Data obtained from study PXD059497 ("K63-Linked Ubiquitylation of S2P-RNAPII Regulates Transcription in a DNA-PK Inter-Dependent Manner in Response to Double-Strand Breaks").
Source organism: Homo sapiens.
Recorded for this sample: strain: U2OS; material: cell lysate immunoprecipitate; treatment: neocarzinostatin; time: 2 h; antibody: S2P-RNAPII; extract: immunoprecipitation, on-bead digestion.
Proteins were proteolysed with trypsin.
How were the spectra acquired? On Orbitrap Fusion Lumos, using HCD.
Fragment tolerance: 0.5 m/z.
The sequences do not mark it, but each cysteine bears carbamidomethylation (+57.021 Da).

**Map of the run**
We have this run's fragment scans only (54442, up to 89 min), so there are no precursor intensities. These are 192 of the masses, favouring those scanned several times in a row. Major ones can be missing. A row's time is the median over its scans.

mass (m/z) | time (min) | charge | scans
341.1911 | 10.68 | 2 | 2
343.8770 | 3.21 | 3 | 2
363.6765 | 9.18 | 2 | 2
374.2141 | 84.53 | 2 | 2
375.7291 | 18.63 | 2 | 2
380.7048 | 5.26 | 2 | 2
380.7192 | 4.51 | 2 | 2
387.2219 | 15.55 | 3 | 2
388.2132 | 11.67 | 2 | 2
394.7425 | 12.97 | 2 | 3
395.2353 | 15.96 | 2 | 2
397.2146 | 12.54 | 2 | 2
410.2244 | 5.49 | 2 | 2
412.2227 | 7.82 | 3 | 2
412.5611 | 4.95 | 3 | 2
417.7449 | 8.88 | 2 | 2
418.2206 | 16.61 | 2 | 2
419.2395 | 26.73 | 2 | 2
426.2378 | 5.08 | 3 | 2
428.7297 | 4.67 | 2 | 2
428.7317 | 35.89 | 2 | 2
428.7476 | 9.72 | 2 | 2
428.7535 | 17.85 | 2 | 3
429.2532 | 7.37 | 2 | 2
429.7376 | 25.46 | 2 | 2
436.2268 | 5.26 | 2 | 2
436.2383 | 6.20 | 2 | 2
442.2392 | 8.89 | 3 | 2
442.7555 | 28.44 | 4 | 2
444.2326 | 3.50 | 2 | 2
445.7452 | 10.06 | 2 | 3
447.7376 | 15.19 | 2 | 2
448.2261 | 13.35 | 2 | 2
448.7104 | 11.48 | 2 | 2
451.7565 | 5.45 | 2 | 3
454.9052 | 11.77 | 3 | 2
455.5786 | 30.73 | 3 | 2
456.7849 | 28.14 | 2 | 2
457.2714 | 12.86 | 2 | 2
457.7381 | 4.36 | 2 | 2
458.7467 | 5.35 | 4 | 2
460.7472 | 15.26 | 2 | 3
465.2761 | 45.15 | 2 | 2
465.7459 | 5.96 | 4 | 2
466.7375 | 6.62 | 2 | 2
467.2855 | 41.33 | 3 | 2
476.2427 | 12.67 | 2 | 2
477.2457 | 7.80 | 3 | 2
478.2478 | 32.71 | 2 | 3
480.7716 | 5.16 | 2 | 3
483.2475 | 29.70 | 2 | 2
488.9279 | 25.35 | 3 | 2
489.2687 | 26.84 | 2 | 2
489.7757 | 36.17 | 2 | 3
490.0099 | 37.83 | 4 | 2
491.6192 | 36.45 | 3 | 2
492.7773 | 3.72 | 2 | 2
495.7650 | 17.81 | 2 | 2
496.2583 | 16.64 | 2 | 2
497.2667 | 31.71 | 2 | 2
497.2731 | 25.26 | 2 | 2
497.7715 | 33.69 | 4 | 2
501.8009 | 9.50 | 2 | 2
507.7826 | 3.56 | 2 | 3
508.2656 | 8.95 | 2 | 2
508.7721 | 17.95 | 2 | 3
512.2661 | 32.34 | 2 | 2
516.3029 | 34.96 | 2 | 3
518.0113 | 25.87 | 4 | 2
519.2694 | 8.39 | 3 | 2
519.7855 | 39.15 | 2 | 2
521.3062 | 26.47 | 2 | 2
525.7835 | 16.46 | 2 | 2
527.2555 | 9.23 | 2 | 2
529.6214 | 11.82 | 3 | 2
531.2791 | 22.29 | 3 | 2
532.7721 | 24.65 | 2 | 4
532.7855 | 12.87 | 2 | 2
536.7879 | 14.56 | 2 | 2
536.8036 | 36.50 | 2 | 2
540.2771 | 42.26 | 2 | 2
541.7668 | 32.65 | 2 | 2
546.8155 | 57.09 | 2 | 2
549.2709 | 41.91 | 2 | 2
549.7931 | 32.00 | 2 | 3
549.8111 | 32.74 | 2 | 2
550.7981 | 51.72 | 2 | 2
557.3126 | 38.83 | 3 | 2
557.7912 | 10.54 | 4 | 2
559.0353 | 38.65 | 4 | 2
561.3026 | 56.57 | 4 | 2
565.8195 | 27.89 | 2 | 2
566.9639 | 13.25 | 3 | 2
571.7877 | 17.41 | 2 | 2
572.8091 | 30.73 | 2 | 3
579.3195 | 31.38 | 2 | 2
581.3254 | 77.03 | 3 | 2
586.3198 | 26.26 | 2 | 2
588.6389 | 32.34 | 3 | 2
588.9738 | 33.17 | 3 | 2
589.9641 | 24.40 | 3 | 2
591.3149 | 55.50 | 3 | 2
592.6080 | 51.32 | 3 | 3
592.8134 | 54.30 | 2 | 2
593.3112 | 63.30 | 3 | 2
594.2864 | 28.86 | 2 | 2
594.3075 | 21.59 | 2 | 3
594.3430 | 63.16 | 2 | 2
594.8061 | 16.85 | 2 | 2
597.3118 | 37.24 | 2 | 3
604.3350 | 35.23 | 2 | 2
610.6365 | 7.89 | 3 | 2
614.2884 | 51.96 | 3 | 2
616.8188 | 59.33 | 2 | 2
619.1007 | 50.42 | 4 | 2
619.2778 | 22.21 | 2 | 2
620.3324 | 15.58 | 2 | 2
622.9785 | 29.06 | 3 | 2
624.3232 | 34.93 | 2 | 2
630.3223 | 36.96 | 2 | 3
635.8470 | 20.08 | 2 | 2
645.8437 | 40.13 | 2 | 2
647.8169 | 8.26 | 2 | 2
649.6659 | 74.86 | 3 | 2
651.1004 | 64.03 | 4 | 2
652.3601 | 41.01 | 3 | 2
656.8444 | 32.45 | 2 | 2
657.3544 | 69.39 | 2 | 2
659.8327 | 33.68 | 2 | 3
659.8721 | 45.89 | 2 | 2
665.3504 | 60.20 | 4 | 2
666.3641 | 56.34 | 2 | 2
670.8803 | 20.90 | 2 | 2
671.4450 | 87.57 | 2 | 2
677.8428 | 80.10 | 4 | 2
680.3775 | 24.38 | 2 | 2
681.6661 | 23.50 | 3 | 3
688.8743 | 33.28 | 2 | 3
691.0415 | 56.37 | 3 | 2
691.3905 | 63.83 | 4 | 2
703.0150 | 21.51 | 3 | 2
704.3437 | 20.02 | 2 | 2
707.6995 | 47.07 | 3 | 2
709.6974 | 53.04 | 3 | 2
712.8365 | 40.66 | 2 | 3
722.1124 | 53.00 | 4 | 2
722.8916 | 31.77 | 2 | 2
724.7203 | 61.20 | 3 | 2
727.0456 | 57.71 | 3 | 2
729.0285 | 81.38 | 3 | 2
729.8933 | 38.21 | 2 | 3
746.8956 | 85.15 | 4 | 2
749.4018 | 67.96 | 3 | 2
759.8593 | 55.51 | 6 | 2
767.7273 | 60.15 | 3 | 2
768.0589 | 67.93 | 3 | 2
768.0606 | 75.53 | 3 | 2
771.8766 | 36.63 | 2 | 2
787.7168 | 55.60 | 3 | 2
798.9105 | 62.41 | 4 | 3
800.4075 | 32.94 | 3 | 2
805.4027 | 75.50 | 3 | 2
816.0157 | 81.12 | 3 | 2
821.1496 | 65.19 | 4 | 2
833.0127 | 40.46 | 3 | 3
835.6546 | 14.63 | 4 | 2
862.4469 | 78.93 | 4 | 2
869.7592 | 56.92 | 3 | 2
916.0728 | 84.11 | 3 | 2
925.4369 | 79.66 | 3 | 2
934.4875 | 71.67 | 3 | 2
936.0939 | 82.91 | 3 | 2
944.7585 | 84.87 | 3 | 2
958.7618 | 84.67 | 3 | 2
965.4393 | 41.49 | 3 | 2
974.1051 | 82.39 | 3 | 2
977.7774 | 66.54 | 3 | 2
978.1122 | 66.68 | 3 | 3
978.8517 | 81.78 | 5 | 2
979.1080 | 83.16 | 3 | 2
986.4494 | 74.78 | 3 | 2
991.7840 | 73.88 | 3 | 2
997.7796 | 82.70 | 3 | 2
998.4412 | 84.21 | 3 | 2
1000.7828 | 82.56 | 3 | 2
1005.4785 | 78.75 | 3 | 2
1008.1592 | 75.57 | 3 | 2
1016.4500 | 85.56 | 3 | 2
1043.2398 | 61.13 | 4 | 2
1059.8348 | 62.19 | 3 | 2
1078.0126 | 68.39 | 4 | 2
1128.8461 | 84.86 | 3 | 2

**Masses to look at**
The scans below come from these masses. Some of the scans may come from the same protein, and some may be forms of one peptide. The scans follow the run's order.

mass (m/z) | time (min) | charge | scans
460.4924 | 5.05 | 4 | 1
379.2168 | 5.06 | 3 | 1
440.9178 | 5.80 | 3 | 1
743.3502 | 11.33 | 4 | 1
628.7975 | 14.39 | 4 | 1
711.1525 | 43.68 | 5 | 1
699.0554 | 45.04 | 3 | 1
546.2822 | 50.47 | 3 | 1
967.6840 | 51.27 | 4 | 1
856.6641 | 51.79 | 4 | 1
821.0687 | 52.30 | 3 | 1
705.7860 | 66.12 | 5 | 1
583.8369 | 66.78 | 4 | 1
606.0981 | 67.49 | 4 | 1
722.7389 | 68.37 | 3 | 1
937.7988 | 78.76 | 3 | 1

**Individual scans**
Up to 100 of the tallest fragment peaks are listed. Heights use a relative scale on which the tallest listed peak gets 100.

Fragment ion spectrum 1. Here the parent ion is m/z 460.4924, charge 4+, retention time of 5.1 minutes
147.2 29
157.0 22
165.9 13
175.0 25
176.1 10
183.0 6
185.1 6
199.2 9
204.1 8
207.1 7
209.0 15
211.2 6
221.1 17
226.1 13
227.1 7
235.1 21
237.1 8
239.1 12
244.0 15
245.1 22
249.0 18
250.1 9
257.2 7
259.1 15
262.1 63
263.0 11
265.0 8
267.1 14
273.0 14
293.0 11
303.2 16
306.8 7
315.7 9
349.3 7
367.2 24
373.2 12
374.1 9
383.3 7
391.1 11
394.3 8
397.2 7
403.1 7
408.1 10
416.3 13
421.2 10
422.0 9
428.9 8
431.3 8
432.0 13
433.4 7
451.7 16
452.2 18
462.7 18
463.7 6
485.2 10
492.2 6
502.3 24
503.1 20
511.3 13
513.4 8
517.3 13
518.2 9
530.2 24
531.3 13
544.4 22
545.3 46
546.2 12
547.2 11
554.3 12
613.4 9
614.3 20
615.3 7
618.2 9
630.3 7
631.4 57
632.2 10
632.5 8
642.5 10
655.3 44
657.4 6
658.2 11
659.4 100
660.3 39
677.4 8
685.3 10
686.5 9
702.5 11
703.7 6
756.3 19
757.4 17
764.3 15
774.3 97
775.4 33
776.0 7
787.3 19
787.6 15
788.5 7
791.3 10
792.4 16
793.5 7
Leading candidate: VRCELCPHKDGALKR [99%]
Protein: Protein AF-10 (MLLT10, P55197) (or a close relative)
Marked peaks:
175.0 y1
303.2 y2
416.3 y3
544.4 y5
659.4 y6
511.3 y9++
792.4 y13++
545.3 b4
658.2 b5
630.3 a5
394.3 y7++ or b9+++
546.2 b4 13C
660.3 y6 13C

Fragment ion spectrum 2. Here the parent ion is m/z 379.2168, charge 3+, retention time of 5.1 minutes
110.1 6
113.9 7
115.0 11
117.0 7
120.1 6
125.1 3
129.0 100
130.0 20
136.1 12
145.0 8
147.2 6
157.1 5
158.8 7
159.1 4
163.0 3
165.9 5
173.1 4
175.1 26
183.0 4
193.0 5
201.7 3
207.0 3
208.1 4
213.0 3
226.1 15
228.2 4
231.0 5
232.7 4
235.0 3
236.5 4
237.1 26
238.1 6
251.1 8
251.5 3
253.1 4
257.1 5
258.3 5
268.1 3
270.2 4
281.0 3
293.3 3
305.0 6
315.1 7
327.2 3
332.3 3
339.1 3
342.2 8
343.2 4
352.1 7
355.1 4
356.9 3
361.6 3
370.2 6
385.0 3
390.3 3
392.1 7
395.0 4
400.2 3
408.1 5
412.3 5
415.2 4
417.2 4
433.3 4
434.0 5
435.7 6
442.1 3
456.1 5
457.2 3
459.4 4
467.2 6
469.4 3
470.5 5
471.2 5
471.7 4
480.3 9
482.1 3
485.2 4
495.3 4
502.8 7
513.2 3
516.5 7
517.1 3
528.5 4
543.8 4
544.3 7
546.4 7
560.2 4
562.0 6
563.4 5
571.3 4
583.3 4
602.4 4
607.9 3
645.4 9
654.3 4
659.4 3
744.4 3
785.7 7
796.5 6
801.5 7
Leading candidate: no peptide assigned

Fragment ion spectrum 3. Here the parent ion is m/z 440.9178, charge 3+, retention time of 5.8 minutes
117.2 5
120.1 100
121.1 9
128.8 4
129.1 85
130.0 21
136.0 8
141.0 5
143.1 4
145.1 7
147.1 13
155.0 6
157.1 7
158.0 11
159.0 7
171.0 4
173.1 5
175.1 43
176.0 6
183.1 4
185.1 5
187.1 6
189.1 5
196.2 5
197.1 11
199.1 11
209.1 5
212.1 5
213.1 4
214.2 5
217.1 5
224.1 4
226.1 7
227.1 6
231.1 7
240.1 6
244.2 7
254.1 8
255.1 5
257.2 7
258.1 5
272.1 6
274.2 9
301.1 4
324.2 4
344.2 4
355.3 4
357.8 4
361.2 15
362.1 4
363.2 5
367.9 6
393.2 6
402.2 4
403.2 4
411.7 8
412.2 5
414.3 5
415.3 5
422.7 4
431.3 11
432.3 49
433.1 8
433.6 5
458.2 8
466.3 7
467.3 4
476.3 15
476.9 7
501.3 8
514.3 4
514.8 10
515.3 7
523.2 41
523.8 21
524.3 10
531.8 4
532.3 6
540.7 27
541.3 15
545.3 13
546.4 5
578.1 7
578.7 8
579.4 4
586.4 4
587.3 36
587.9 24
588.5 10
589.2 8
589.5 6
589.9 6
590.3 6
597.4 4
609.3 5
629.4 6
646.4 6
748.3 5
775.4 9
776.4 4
Leading candidate: FKNRETIASVR [99%]
Protein: DNA-directed RNA polymerase II subunit RPB4 (POLR2D, O15514)
Marked peaks:
175.1 y1
274.2 y2
361.2 y3
432.3 y4
545.3 y5
646.4 y6
775.4 y7
523.2 y9++
587.3 y10++
158.0 y1-NH3
414.3 y4-H2O
120.1 imm(F)
433.1 y4 13C

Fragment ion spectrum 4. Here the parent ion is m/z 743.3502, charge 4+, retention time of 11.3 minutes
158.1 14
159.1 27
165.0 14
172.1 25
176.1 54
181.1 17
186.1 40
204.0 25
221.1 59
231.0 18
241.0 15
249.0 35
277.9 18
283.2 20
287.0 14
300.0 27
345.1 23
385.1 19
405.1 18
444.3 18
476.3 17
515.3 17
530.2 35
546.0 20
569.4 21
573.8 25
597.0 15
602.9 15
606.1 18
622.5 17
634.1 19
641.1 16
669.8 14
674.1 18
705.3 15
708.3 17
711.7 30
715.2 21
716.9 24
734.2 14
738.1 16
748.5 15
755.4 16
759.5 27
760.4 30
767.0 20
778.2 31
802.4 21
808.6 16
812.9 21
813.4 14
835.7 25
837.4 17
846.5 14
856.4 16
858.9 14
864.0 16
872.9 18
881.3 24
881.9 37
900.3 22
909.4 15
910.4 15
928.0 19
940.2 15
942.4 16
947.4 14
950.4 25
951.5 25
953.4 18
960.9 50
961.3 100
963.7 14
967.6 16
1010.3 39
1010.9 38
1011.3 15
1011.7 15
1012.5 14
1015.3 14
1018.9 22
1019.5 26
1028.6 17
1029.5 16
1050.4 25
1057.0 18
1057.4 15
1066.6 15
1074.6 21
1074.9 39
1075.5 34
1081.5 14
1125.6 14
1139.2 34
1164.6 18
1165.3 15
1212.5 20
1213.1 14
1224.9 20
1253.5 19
Leading candidate: FTNANFQEVSAHTSSGKDVSETRGSEGK [99%]
Protein: Protein AF-10 (MLLT10, P55197)
Marked peaks:
204.0 y2
734.2 y7
950.4 y9
1164.6 y11
812.9 y16++
881.3 y17++
960.9 y19++
1010.3 y20++
1074.9 y21++
249.0 b2
961.3 b18++
1010.9 b19++
186.1 y2-H2O
231.0 b2-H2O
345.1 b3-H2O
530.2 b5-H2O
221.1 a2

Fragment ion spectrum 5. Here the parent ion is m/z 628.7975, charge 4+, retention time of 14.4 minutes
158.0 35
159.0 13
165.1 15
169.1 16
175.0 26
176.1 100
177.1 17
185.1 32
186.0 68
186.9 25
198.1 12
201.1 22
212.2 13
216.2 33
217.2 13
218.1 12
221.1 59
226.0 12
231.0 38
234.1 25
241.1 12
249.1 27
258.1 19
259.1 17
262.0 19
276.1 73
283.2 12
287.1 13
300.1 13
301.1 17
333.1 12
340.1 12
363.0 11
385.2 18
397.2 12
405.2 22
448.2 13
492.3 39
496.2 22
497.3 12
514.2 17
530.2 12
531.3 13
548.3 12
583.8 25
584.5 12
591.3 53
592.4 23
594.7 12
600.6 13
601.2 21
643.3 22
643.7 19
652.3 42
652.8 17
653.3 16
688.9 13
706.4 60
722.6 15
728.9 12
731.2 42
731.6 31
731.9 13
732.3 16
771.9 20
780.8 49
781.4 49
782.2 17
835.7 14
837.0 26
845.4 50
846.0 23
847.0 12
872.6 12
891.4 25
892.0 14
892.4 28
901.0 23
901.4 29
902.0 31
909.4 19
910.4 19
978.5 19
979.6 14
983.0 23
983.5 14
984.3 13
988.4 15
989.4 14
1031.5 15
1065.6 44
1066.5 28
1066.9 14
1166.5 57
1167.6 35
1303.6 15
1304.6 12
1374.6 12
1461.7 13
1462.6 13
Against scan 4, this peptide measures about 458.21 Da lighter. The peaks in common include that scan's b2. Moved by the same mass, divided by the ion's charge: scan 4's y7 to 276.1 (y2 here), y9 to 492.3 (y4 here), y11 to 706.4 (y6 here), y16++ to 583.8 (y11++ here), y17++ to 652.3 (y12++ here).
Leading candidate: FTNANFQEVSAHTSSGKDVSETR [99%]
Protein: Protein AF-10 (MLLT10, P55197)
Marked peaks:
175.0 y1
276.1 y2
405.2 y3
492.3 y4
591.3 y5
706.4 y6
891.4 y8
978.5 y9
1065.6 y10
1166.5 y11
583.8 y11++
1303.6 y12
652.3 y12++
1374.6 y13
1461.7 y14
731.2 y14++
780.8 y15++
845.4 y16++
909.4 y17++
983.0 y18++
249.1 b2
363.0 b3
548.3 b5
158.0 y1-NH3
258.1 y2-H2O
530.2 b5-H2O
221.1 a2
592.4 y5 13C
979.6 y9 13C
1066.5 y10 13C
1167.6 y11 13C
1304.6 y12 13C
1462.6 y14 13C

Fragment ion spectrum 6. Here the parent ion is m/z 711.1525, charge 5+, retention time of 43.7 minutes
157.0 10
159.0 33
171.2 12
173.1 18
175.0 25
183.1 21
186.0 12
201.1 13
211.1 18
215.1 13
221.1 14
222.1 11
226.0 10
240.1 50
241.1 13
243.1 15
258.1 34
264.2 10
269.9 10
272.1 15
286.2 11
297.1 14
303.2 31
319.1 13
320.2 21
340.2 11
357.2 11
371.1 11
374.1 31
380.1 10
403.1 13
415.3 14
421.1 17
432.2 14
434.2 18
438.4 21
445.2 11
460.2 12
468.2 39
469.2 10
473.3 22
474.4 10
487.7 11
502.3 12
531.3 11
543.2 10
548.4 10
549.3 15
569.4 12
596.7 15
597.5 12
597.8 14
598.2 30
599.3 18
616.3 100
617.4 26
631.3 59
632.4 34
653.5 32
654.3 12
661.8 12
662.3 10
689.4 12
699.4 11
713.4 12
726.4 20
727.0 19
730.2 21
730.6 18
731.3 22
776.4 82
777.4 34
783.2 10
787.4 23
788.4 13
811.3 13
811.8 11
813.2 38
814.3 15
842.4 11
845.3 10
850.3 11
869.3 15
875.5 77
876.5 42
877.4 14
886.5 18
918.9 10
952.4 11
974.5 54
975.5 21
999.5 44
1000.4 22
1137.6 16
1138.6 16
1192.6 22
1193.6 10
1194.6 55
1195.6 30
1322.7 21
Leading candidate: KEPLYVGVDDDKANATVDGLEQGYVVCPSEKR [99%]
Protein: ATP-dependent RNA helicase DDX18 (DDX18, Q9NVP1)
Marked peaks:
175.0 y1
303.2 y2
432.2 y3
616.3 y5
776.4 y6
875.5 y7
438.4 y7++
974.5 y8
1137.6 y9
569.4 y9++
1194.6 y10
1322.7 y11
258.1 b2
468.2 b4
631.3 b5
787.4 b7
886.5 b8
286.2 y2-NH3
502.3 y4-NH3
240.1 b2-H2O
713.4 b6-NH3
469.2 b4 13C
617.4 y5 13C
777.4 y6 13C
788.4 b7 13C
876.5 y7 13C
975.5 y8 13C
1195.6 y10 13C

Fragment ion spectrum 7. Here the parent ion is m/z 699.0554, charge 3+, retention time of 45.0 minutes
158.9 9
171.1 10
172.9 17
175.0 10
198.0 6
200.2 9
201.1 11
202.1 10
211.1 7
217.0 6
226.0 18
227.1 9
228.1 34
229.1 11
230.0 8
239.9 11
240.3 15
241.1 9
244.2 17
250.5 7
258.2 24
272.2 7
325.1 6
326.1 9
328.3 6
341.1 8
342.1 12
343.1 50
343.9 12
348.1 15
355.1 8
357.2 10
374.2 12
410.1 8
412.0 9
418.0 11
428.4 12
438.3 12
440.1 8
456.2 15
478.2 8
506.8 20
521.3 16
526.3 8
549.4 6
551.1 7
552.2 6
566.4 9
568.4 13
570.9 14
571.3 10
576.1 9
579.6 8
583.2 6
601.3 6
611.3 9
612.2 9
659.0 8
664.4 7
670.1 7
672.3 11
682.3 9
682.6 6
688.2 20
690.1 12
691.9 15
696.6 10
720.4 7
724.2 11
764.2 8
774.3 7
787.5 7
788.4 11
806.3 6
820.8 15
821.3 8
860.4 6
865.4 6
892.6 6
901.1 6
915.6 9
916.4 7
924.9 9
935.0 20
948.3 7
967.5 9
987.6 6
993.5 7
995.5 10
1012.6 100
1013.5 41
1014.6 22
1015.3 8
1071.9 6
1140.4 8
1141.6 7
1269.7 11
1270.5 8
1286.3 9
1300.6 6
Leading candidate: VQDILSGIEKPQVSNIQAR [99%]
Protein: Fibronectin type III domain-containing protein 3B (FNDC3B, Q53EP0)
Marked peaks:
175.0 y1
374.2 y3
244.2 y4++
601.3 y5
787.5 y7
915.6 y8
1012.6 y9
506.8 y9++
570.9 y10++
1269.7 y11
691.9 y12++
720.4 y13++
935.0 y17++
228.1 b2
343.1 b3
456.2 b4
478.2 b9++
995.5 y9-NH3
211.1 b2-NH3
325.1 b3-H2O
326.1 b3-NH3
438.3 b4-H2O
200.2 a2
357.2 y3-NH3 or b7++
1013.5 y9 13C
1270.5 y11 13C

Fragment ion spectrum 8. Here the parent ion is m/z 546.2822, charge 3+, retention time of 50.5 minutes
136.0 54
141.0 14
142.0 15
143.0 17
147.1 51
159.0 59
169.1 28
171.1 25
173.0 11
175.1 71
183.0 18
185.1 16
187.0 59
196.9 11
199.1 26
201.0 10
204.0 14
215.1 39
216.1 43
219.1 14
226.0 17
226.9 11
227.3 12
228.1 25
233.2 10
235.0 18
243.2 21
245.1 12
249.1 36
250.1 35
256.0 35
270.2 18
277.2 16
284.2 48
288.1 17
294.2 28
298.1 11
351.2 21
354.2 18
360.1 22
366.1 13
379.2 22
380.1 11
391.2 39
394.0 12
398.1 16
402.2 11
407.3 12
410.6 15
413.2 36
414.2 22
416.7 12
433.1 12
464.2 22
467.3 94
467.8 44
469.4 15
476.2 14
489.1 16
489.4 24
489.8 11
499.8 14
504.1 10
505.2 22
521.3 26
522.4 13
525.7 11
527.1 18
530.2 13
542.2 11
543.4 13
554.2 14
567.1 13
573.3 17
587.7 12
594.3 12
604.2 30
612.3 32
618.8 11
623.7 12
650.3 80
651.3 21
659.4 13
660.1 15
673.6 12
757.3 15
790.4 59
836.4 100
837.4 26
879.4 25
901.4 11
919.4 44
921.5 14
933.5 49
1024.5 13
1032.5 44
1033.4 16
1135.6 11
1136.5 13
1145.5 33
Leading candidate: ITNYLLEWDEGKR [98%]
Protein: Fibronectin type III domain-containing protein 3B (FNDC3B, Q53EP0)
Marked peaks:
175.1 y1
360.1 y3
604.2 y5
790.4 y6
919.4 y7
1032.5 y8
1145.5 y9
573.3 y9++
215.1 b2
187.0 a2
464.2 a4
136.0 imm(Y)
159.0 imm(W)

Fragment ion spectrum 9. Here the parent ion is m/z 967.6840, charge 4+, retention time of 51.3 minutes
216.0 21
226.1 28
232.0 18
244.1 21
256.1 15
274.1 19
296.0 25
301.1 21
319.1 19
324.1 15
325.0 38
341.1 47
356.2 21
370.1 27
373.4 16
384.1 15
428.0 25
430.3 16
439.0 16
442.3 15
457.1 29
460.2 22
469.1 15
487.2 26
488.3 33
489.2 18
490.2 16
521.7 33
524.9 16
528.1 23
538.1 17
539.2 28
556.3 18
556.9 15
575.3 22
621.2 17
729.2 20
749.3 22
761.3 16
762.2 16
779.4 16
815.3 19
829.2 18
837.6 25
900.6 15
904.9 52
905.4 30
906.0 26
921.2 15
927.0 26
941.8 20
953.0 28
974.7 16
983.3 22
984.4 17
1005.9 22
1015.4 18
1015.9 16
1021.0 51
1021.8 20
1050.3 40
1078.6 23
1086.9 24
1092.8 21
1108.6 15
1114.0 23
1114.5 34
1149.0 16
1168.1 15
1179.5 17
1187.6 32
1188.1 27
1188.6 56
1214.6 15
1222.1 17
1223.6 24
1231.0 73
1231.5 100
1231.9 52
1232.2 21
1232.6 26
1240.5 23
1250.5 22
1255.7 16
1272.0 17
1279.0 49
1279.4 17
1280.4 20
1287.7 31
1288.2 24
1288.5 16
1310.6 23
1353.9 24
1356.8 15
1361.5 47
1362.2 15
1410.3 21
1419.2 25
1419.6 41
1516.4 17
Leading candidate: SSSGSSVQSPQDFLSFTDSDLRNDSYSHSQQSSATK [99%]
Protein: Protein AF-10 (MLLT10, P55197)
Marked peaks:
621.2 y6
749.3 y7
1223.6 y11
1310.6 y12
904.9 y16++
1005.9 y18++
1114.0 y20++
1187.6 y21++
1231.5 y22++
1287.7 y23++
1361.5 y24++
1050.3 y28+++
244.1 b3-H2O
301.1 b4-H2O or y3-H2O
319.1 b4 or y3
1222.1 b23++ or y22-H2O++

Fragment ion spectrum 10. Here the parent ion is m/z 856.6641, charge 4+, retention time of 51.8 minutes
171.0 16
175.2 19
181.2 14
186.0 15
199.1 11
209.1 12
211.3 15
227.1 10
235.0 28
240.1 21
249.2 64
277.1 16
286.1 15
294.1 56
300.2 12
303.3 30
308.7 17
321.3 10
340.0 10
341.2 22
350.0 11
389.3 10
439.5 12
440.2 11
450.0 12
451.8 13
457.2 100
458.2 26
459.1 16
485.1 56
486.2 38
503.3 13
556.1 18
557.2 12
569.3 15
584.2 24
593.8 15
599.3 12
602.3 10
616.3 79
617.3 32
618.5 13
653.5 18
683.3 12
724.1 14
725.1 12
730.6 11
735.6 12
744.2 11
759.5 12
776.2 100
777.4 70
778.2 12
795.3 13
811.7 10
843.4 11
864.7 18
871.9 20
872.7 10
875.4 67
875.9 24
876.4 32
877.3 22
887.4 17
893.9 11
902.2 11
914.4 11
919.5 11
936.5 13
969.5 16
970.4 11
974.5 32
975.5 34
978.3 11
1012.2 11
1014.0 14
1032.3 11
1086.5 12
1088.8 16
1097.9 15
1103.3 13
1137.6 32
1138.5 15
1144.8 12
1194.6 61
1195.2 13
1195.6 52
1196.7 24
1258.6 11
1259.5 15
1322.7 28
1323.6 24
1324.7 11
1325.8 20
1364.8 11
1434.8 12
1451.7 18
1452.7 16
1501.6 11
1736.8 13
Against scan 6, the neutral mass is about 128.10 Da lighter. Recurring here: that scan's y5, y6, y7, y8, y9, y9++, y10 and y11. Shifted by that mass: scan 6's b5 to 503.3 (b4 here).
Leading candidate: EPLYVGVDDDKANATVDGLEQGYVVCPSEKR [99%]
Protein: ATP-dependent RNA helicase DDX18 (DDX18, Q9NVP1)
Marked peaks:
175.2 y1
303.3 y2
616.3 y5
308.7 y5++
776.2 y6
875.4 y7
974.5 y8
1137.6 y9
569.3 y9++
1194.6 y10
1322.7 y11
1451.7 y12
1736.8 y15
969.5 y17++
227.1 b2
503.3 b4
602.3 b5
902.2 b17++
286.1 y2-NH3
599.3 y5-NH3
209.1 b2-H2O
199.1 a2
617.3 y5 13C
1138.5 y9 13C
1323.6 y11 13C
1452.7 y12 13C

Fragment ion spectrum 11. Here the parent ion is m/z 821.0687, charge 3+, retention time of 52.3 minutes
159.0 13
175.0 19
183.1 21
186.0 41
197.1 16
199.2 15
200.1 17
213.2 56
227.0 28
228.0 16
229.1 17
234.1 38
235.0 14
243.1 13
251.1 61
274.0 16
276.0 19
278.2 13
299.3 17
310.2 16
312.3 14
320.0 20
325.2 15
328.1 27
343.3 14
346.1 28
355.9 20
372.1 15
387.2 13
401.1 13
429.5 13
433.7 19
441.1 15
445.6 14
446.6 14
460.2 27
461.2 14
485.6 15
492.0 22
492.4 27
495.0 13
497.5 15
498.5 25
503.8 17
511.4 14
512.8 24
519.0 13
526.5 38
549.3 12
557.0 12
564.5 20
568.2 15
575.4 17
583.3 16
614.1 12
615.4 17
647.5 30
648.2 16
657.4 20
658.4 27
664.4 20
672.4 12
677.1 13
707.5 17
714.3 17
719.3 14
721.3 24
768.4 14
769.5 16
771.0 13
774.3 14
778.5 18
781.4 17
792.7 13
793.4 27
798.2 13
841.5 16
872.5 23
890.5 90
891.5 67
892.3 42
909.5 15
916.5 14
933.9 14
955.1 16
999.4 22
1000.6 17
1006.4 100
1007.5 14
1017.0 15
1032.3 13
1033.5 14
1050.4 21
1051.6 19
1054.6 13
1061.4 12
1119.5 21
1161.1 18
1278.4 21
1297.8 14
Leading candidate: LHKFELACLANLCPETAEESK isolated at M+1 [99%]
Protein: DNA-directed RNA polymerase II subunit RPB4 (POLR2D, O15514)
Marked peaks:
234.1 y2
492.4 y4
664.4 y6
793.4 y7
890.5 y8
1050.4 y9
251.1 b2
526.5 b4
768.4 b6
999.4 b8
1297.8 b11
557.0 b9++ or b14+++
891.5 y8 13C
1000.6 b8 13C

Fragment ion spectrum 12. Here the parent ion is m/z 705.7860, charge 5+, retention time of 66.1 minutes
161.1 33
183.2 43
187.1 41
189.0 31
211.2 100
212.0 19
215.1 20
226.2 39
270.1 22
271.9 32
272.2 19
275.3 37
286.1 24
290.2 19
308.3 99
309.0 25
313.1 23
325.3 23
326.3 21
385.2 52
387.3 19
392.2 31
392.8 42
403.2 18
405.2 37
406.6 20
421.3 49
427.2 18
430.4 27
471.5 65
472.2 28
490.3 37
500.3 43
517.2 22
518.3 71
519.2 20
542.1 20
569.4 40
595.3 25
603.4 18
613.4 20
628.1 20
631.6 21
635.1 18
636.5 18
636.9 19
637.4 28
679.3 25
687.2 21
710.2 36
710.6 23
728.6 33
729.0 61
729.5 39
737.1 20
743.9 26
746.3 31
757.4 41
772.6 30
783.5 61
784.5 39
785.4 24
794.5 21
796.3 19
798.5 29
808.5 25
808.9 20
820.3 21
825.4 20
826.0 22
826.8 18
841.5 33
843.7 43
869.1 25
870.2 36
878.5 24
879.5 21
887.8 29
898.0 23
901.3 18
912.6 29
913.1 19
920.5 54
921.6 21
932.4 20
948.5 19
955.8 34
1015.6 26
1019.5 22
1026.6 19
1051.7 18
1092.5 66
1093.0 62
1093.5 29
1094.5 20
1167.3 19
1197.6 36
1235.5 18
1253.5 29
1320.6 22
Leading candidate: TSTLPPLPLPPLLPGDDDMDSPKETLPSKPVKK isolated at M+1 [90%]
Protein: Cyclin-dependent kinase 12 (CDK12, Q9NYV4)
Marked peaks:
275.3 y2
471.5 y4
783.5 y7
628.1 y11++
1015.6 y18++
1092.5 y20++
729.0 y20+++
189.0 b2
290.2 b3
403.2 b4
500.3 b5
272.2 b3-H2O
385.2 b4-H2O
161.1 a2
920.5 b9 or b18++
784.5 y7 13C

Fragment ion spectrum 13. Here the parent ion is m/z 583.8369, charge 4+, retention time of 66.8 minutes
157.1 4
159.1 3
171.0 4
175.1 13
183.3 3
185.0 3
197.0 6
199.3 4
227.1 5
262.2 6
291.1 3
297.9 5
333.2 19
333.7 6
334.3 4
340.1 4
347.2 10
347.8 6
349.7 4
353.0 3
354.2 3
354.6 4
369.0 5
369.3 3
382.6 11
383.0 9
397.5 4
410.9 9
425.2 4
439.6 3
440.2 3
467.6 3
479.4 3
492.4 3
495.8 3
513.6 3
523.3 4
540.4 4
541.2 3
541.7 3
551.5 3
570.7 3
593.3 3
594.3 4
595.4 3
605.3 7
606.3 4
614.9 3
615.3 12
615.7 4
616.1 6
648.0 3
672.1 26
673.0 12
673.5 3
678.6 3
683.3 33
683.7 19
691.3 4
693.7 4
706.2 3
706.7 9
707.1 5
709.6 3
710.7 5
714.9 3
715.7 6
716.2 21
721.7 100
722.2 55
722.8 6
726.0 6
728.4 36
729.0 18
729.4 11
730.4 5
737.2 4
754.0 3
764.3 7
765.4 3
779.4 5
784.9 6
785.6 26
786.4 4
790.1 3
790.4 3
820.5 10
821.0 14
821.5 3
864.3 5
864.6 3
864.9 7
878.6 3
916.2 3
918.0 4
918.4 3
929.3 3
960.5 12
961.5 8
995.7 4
Leading candidate: GLN[Deamidated]GRGHALLILRPEELGFLR [90%]
Protein: ATP-dependent RNA helicase DDX18 (DDX18, Q9NVP1)
Marked peaks:
175.1 y1
605.3 y5
960.5 y8
615.3 y10++
410.9 y10+++
672.1 y11++
728.4 y12++
820.5 y14++
683.3 y18+++
721.7 y19+++
347.2 b7++
382.6 b8++
961.5 y8 13C

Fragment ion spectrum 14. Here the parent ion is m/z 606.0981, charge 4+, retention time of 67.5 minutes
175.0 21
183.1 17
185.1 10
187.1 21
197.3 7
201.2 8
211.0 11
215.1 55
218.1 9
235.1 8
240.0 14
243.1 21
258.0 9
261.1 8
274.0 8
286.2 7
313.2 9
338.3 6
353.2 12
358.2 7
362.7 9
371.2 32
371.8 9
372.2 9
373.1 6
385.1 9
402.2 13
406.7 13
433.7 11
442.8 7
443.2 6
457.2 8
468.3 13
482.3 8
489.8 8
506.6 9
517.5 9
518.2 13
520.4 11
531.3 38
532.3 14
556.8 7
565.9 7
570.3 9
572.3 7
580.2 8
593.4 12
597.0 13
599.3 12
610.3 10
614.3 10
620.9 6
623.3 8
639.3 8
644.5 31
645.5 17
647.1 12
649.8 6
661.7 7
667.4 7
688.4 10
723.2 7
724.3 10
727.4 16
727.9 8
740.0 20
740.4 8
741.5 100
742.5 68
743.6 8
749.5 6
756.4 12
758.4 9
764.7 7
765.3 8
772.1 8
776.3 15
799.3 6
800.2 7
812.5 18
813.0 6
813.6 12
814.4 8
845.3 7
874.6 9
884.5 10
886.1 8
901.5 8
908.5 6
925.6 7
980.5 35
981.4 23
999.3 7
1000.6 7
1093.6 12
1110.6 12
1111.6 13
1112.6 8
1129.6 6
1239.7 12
Leading candidate: ELIERLEDLKEQLAPLEKVR [99%]
Protein: Calcium uniporter protein, mitochondrial (MCU, Q8NE86)
Marked peaks:
175.0 y1
274.0 y2
402.2 y3
531.3 y4
644.5 y5
741.5 y6
371.2 y6++
812.5 y7
925.6 y8
727.4 y18+++
243.1 b2
1111.6 b9
1239.7 b10
385.1 y3-NH3
724.3 y6-NH3
908.5 y8-NH3
338.3 b3-H2O
623.3 b5-H2O
980.5 b8-H2O
1093.6 b9-H2O
740.0 b12-H2O++
215.1 a2
532.3 y4 13C
645.5 y5 13C
981.4 b8-H2O 13C
1112.6 b9 13C

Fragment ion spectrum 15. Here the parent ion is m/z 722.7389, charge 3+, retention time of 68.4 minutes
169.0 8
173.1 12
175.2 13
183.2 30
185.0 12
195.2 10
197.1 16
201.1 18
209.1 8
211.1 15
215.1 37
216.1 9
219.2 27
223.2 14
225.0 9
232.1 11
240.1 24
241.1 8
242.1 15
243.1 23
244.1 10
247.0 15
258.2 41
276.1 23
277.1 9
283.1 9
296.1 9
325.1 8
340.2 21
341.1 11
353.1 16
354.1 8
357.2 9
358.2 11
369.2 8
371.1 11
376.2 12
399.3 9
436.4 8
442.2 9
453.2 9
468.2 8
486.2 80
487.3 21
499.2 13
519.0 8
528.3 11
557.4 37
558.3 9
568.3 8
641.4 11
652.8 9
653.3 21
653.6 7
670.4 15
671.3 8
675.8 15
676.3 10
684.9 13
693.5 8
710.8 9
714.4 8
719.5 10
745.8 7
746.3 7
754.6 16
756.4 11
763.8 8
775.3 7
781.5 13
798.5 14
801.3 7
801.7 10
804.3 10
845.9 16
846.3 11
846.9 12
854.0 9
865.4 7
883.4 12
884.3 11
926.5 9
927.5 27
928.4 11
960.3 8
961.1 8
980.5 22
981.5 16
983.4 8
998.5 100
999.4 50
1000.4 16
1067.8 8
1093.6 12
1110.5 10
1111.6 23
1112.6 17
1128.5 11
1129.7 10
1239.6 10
Against scan 14, the neutral mass is about 255.17 Da lighter. Shared peaks include scan 14's b2, b9 and b10. Shifted by that mass: that scan's y4 to 276.1 (y2 here), y6 to 486.2 (y4 here), y7 to 557.4 (y5 here), y8 to 670.4 (y6 here).
Leading candidate: ELIERLEDLKEQLAPLEK [99%]
Protein: Calcium uniporter protein, mitochondrial (MCU, Q8NE86)
Marked peaks:
276.1 y2
486.2 y4
557.4 y5
670.4 y6
798.5 y7
927.5 y8
528.3 y9++
763.8 y13++
243.1 b2
641.4 b5
883.4 b7
442.2 b7++
998.5 b8
1111.6 b9
1239.6 b10
684.9 b11++
258.2 y2-H2O
865.4 b7-H2O
980.5 b8-H2O
215.1 a2
754.6 b6 or y13-H2O++
487.3 y4 13C
558.3 y5 13C
671.3 y6 13C
928.4 y8 13C
999.4 b8 13C
1112.6 b9 13C

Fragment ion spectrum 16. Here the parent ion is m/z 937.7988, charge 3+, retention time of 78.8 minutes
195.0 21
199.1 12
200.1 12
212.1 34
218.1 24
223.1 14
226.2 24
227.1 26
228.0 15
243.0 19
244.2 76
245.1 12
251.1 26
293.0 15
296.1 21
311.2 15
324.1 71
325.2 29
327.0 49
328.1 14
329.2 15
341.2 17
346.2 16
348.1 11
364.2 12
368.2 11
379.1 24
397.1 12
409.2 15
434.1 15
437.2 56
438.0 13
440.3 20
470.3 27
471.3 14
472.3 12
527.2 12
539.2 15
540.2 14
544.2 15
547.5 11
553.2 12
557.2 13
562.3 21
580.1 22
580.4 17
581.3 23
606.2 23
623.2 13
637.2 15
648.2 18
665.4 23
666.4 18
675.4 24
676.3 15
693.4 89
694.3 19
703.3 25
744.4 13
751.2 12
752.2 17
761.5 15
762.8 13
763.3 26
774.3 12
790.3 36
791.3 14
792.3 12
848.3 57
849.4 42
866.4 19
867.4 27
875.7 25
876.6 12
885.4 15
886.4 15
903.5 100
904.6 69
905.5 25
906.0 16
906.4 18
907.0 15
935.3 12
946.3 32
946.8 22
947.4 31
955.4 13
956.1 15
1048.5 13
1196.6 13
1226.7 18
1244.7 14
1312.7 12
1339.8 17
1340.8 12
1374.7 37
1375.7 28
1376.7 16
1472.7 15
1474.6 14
Leading candidate: unknown

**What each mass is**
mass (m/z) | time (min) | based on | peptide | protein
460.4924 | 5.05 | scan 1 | VRCELCPHKDGALKR | MLLT10 (or a close relative)
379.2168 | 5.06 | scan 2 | unknown | -
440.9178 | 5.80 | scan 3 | FKNRETIASVR | POLR2D
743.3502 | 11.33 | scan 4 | FTNANFQEVSAHTSSGKDVSETRGSEGK | MLLT10
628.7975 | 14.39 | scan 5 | FTNANFQEVSAHTSSGKDVSETR | MLLT10
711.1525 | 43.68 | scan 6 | KEPLYVGVDDDKANATVDGLEQGYVVCPSEKR | DDX18
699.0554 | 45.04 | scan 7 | VQDILSGIEKPQVSNIQAR | FNDC3B
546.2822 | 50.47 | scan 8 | ITNYLLEWDEGKR | FNDC3B
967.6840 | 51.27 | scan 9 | SSSGSSVQSPQDFLSFTDSDLRNDSYSHSQQSSATK | MLLT10
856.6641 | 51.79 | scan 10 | EPLYVGVDDDKANATVDGLEQGYVVCPSEKR | DDX18
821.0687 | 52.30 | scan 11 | LHKFELACLANLCPETAEESK isolated at M+1 | POLR2D
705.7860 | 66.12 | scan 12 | TSTLPPLPLPPLLPGDDDMDSPKETLPSKPVKK isolated at M+1 | CDK12
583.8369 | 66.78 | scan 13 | GLN[Deamidated]GRGHALLILRPEELGFLR | DDX18
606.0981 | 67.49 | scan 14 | ELIERLEDLKEQLAPLEKVR | MCU
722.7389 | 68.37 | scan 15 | ELIERLEDLKEQLAPLEK | MCU
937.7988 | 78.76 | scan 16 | unknown | -

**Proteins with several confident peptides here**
- Scans 1, 4, 5 and 9: 4 peptides of Protein AF-10 (MLLT10, P55197). These scans cover residues 80-94, 289-316 and 362-397 of its 1068 residues. 1 of the peptides could also come from a close relative.
- Scans 3 and 11: 2 peptides of DNA-directed RNA polymerase II subunit RPB4 (POLR2D, O15514). These scans cover residues 74-84 and 92-112 of its 142 residues.
- Scans 6, 10 and 13: 3 peptides of ATP-dependent RNA helicase DDX18 (DDX18, Q9NVP1). These scans cover residues 381-412 and 519-539 of its 670 residues.
- Scans 7 and 8: 2 peptides of Fibronectin type III domain-containing protein 3B (FNDC3B, Q53EP0). These scans cover residues 272-290 and 409-421 of its 1204 residues.
- Scans 14 and 15: 2 peptides of Calcium uniporter protein, mitochondrial (MCU, Q8NE86). These scans cover residues 202-221 of its 351 residues.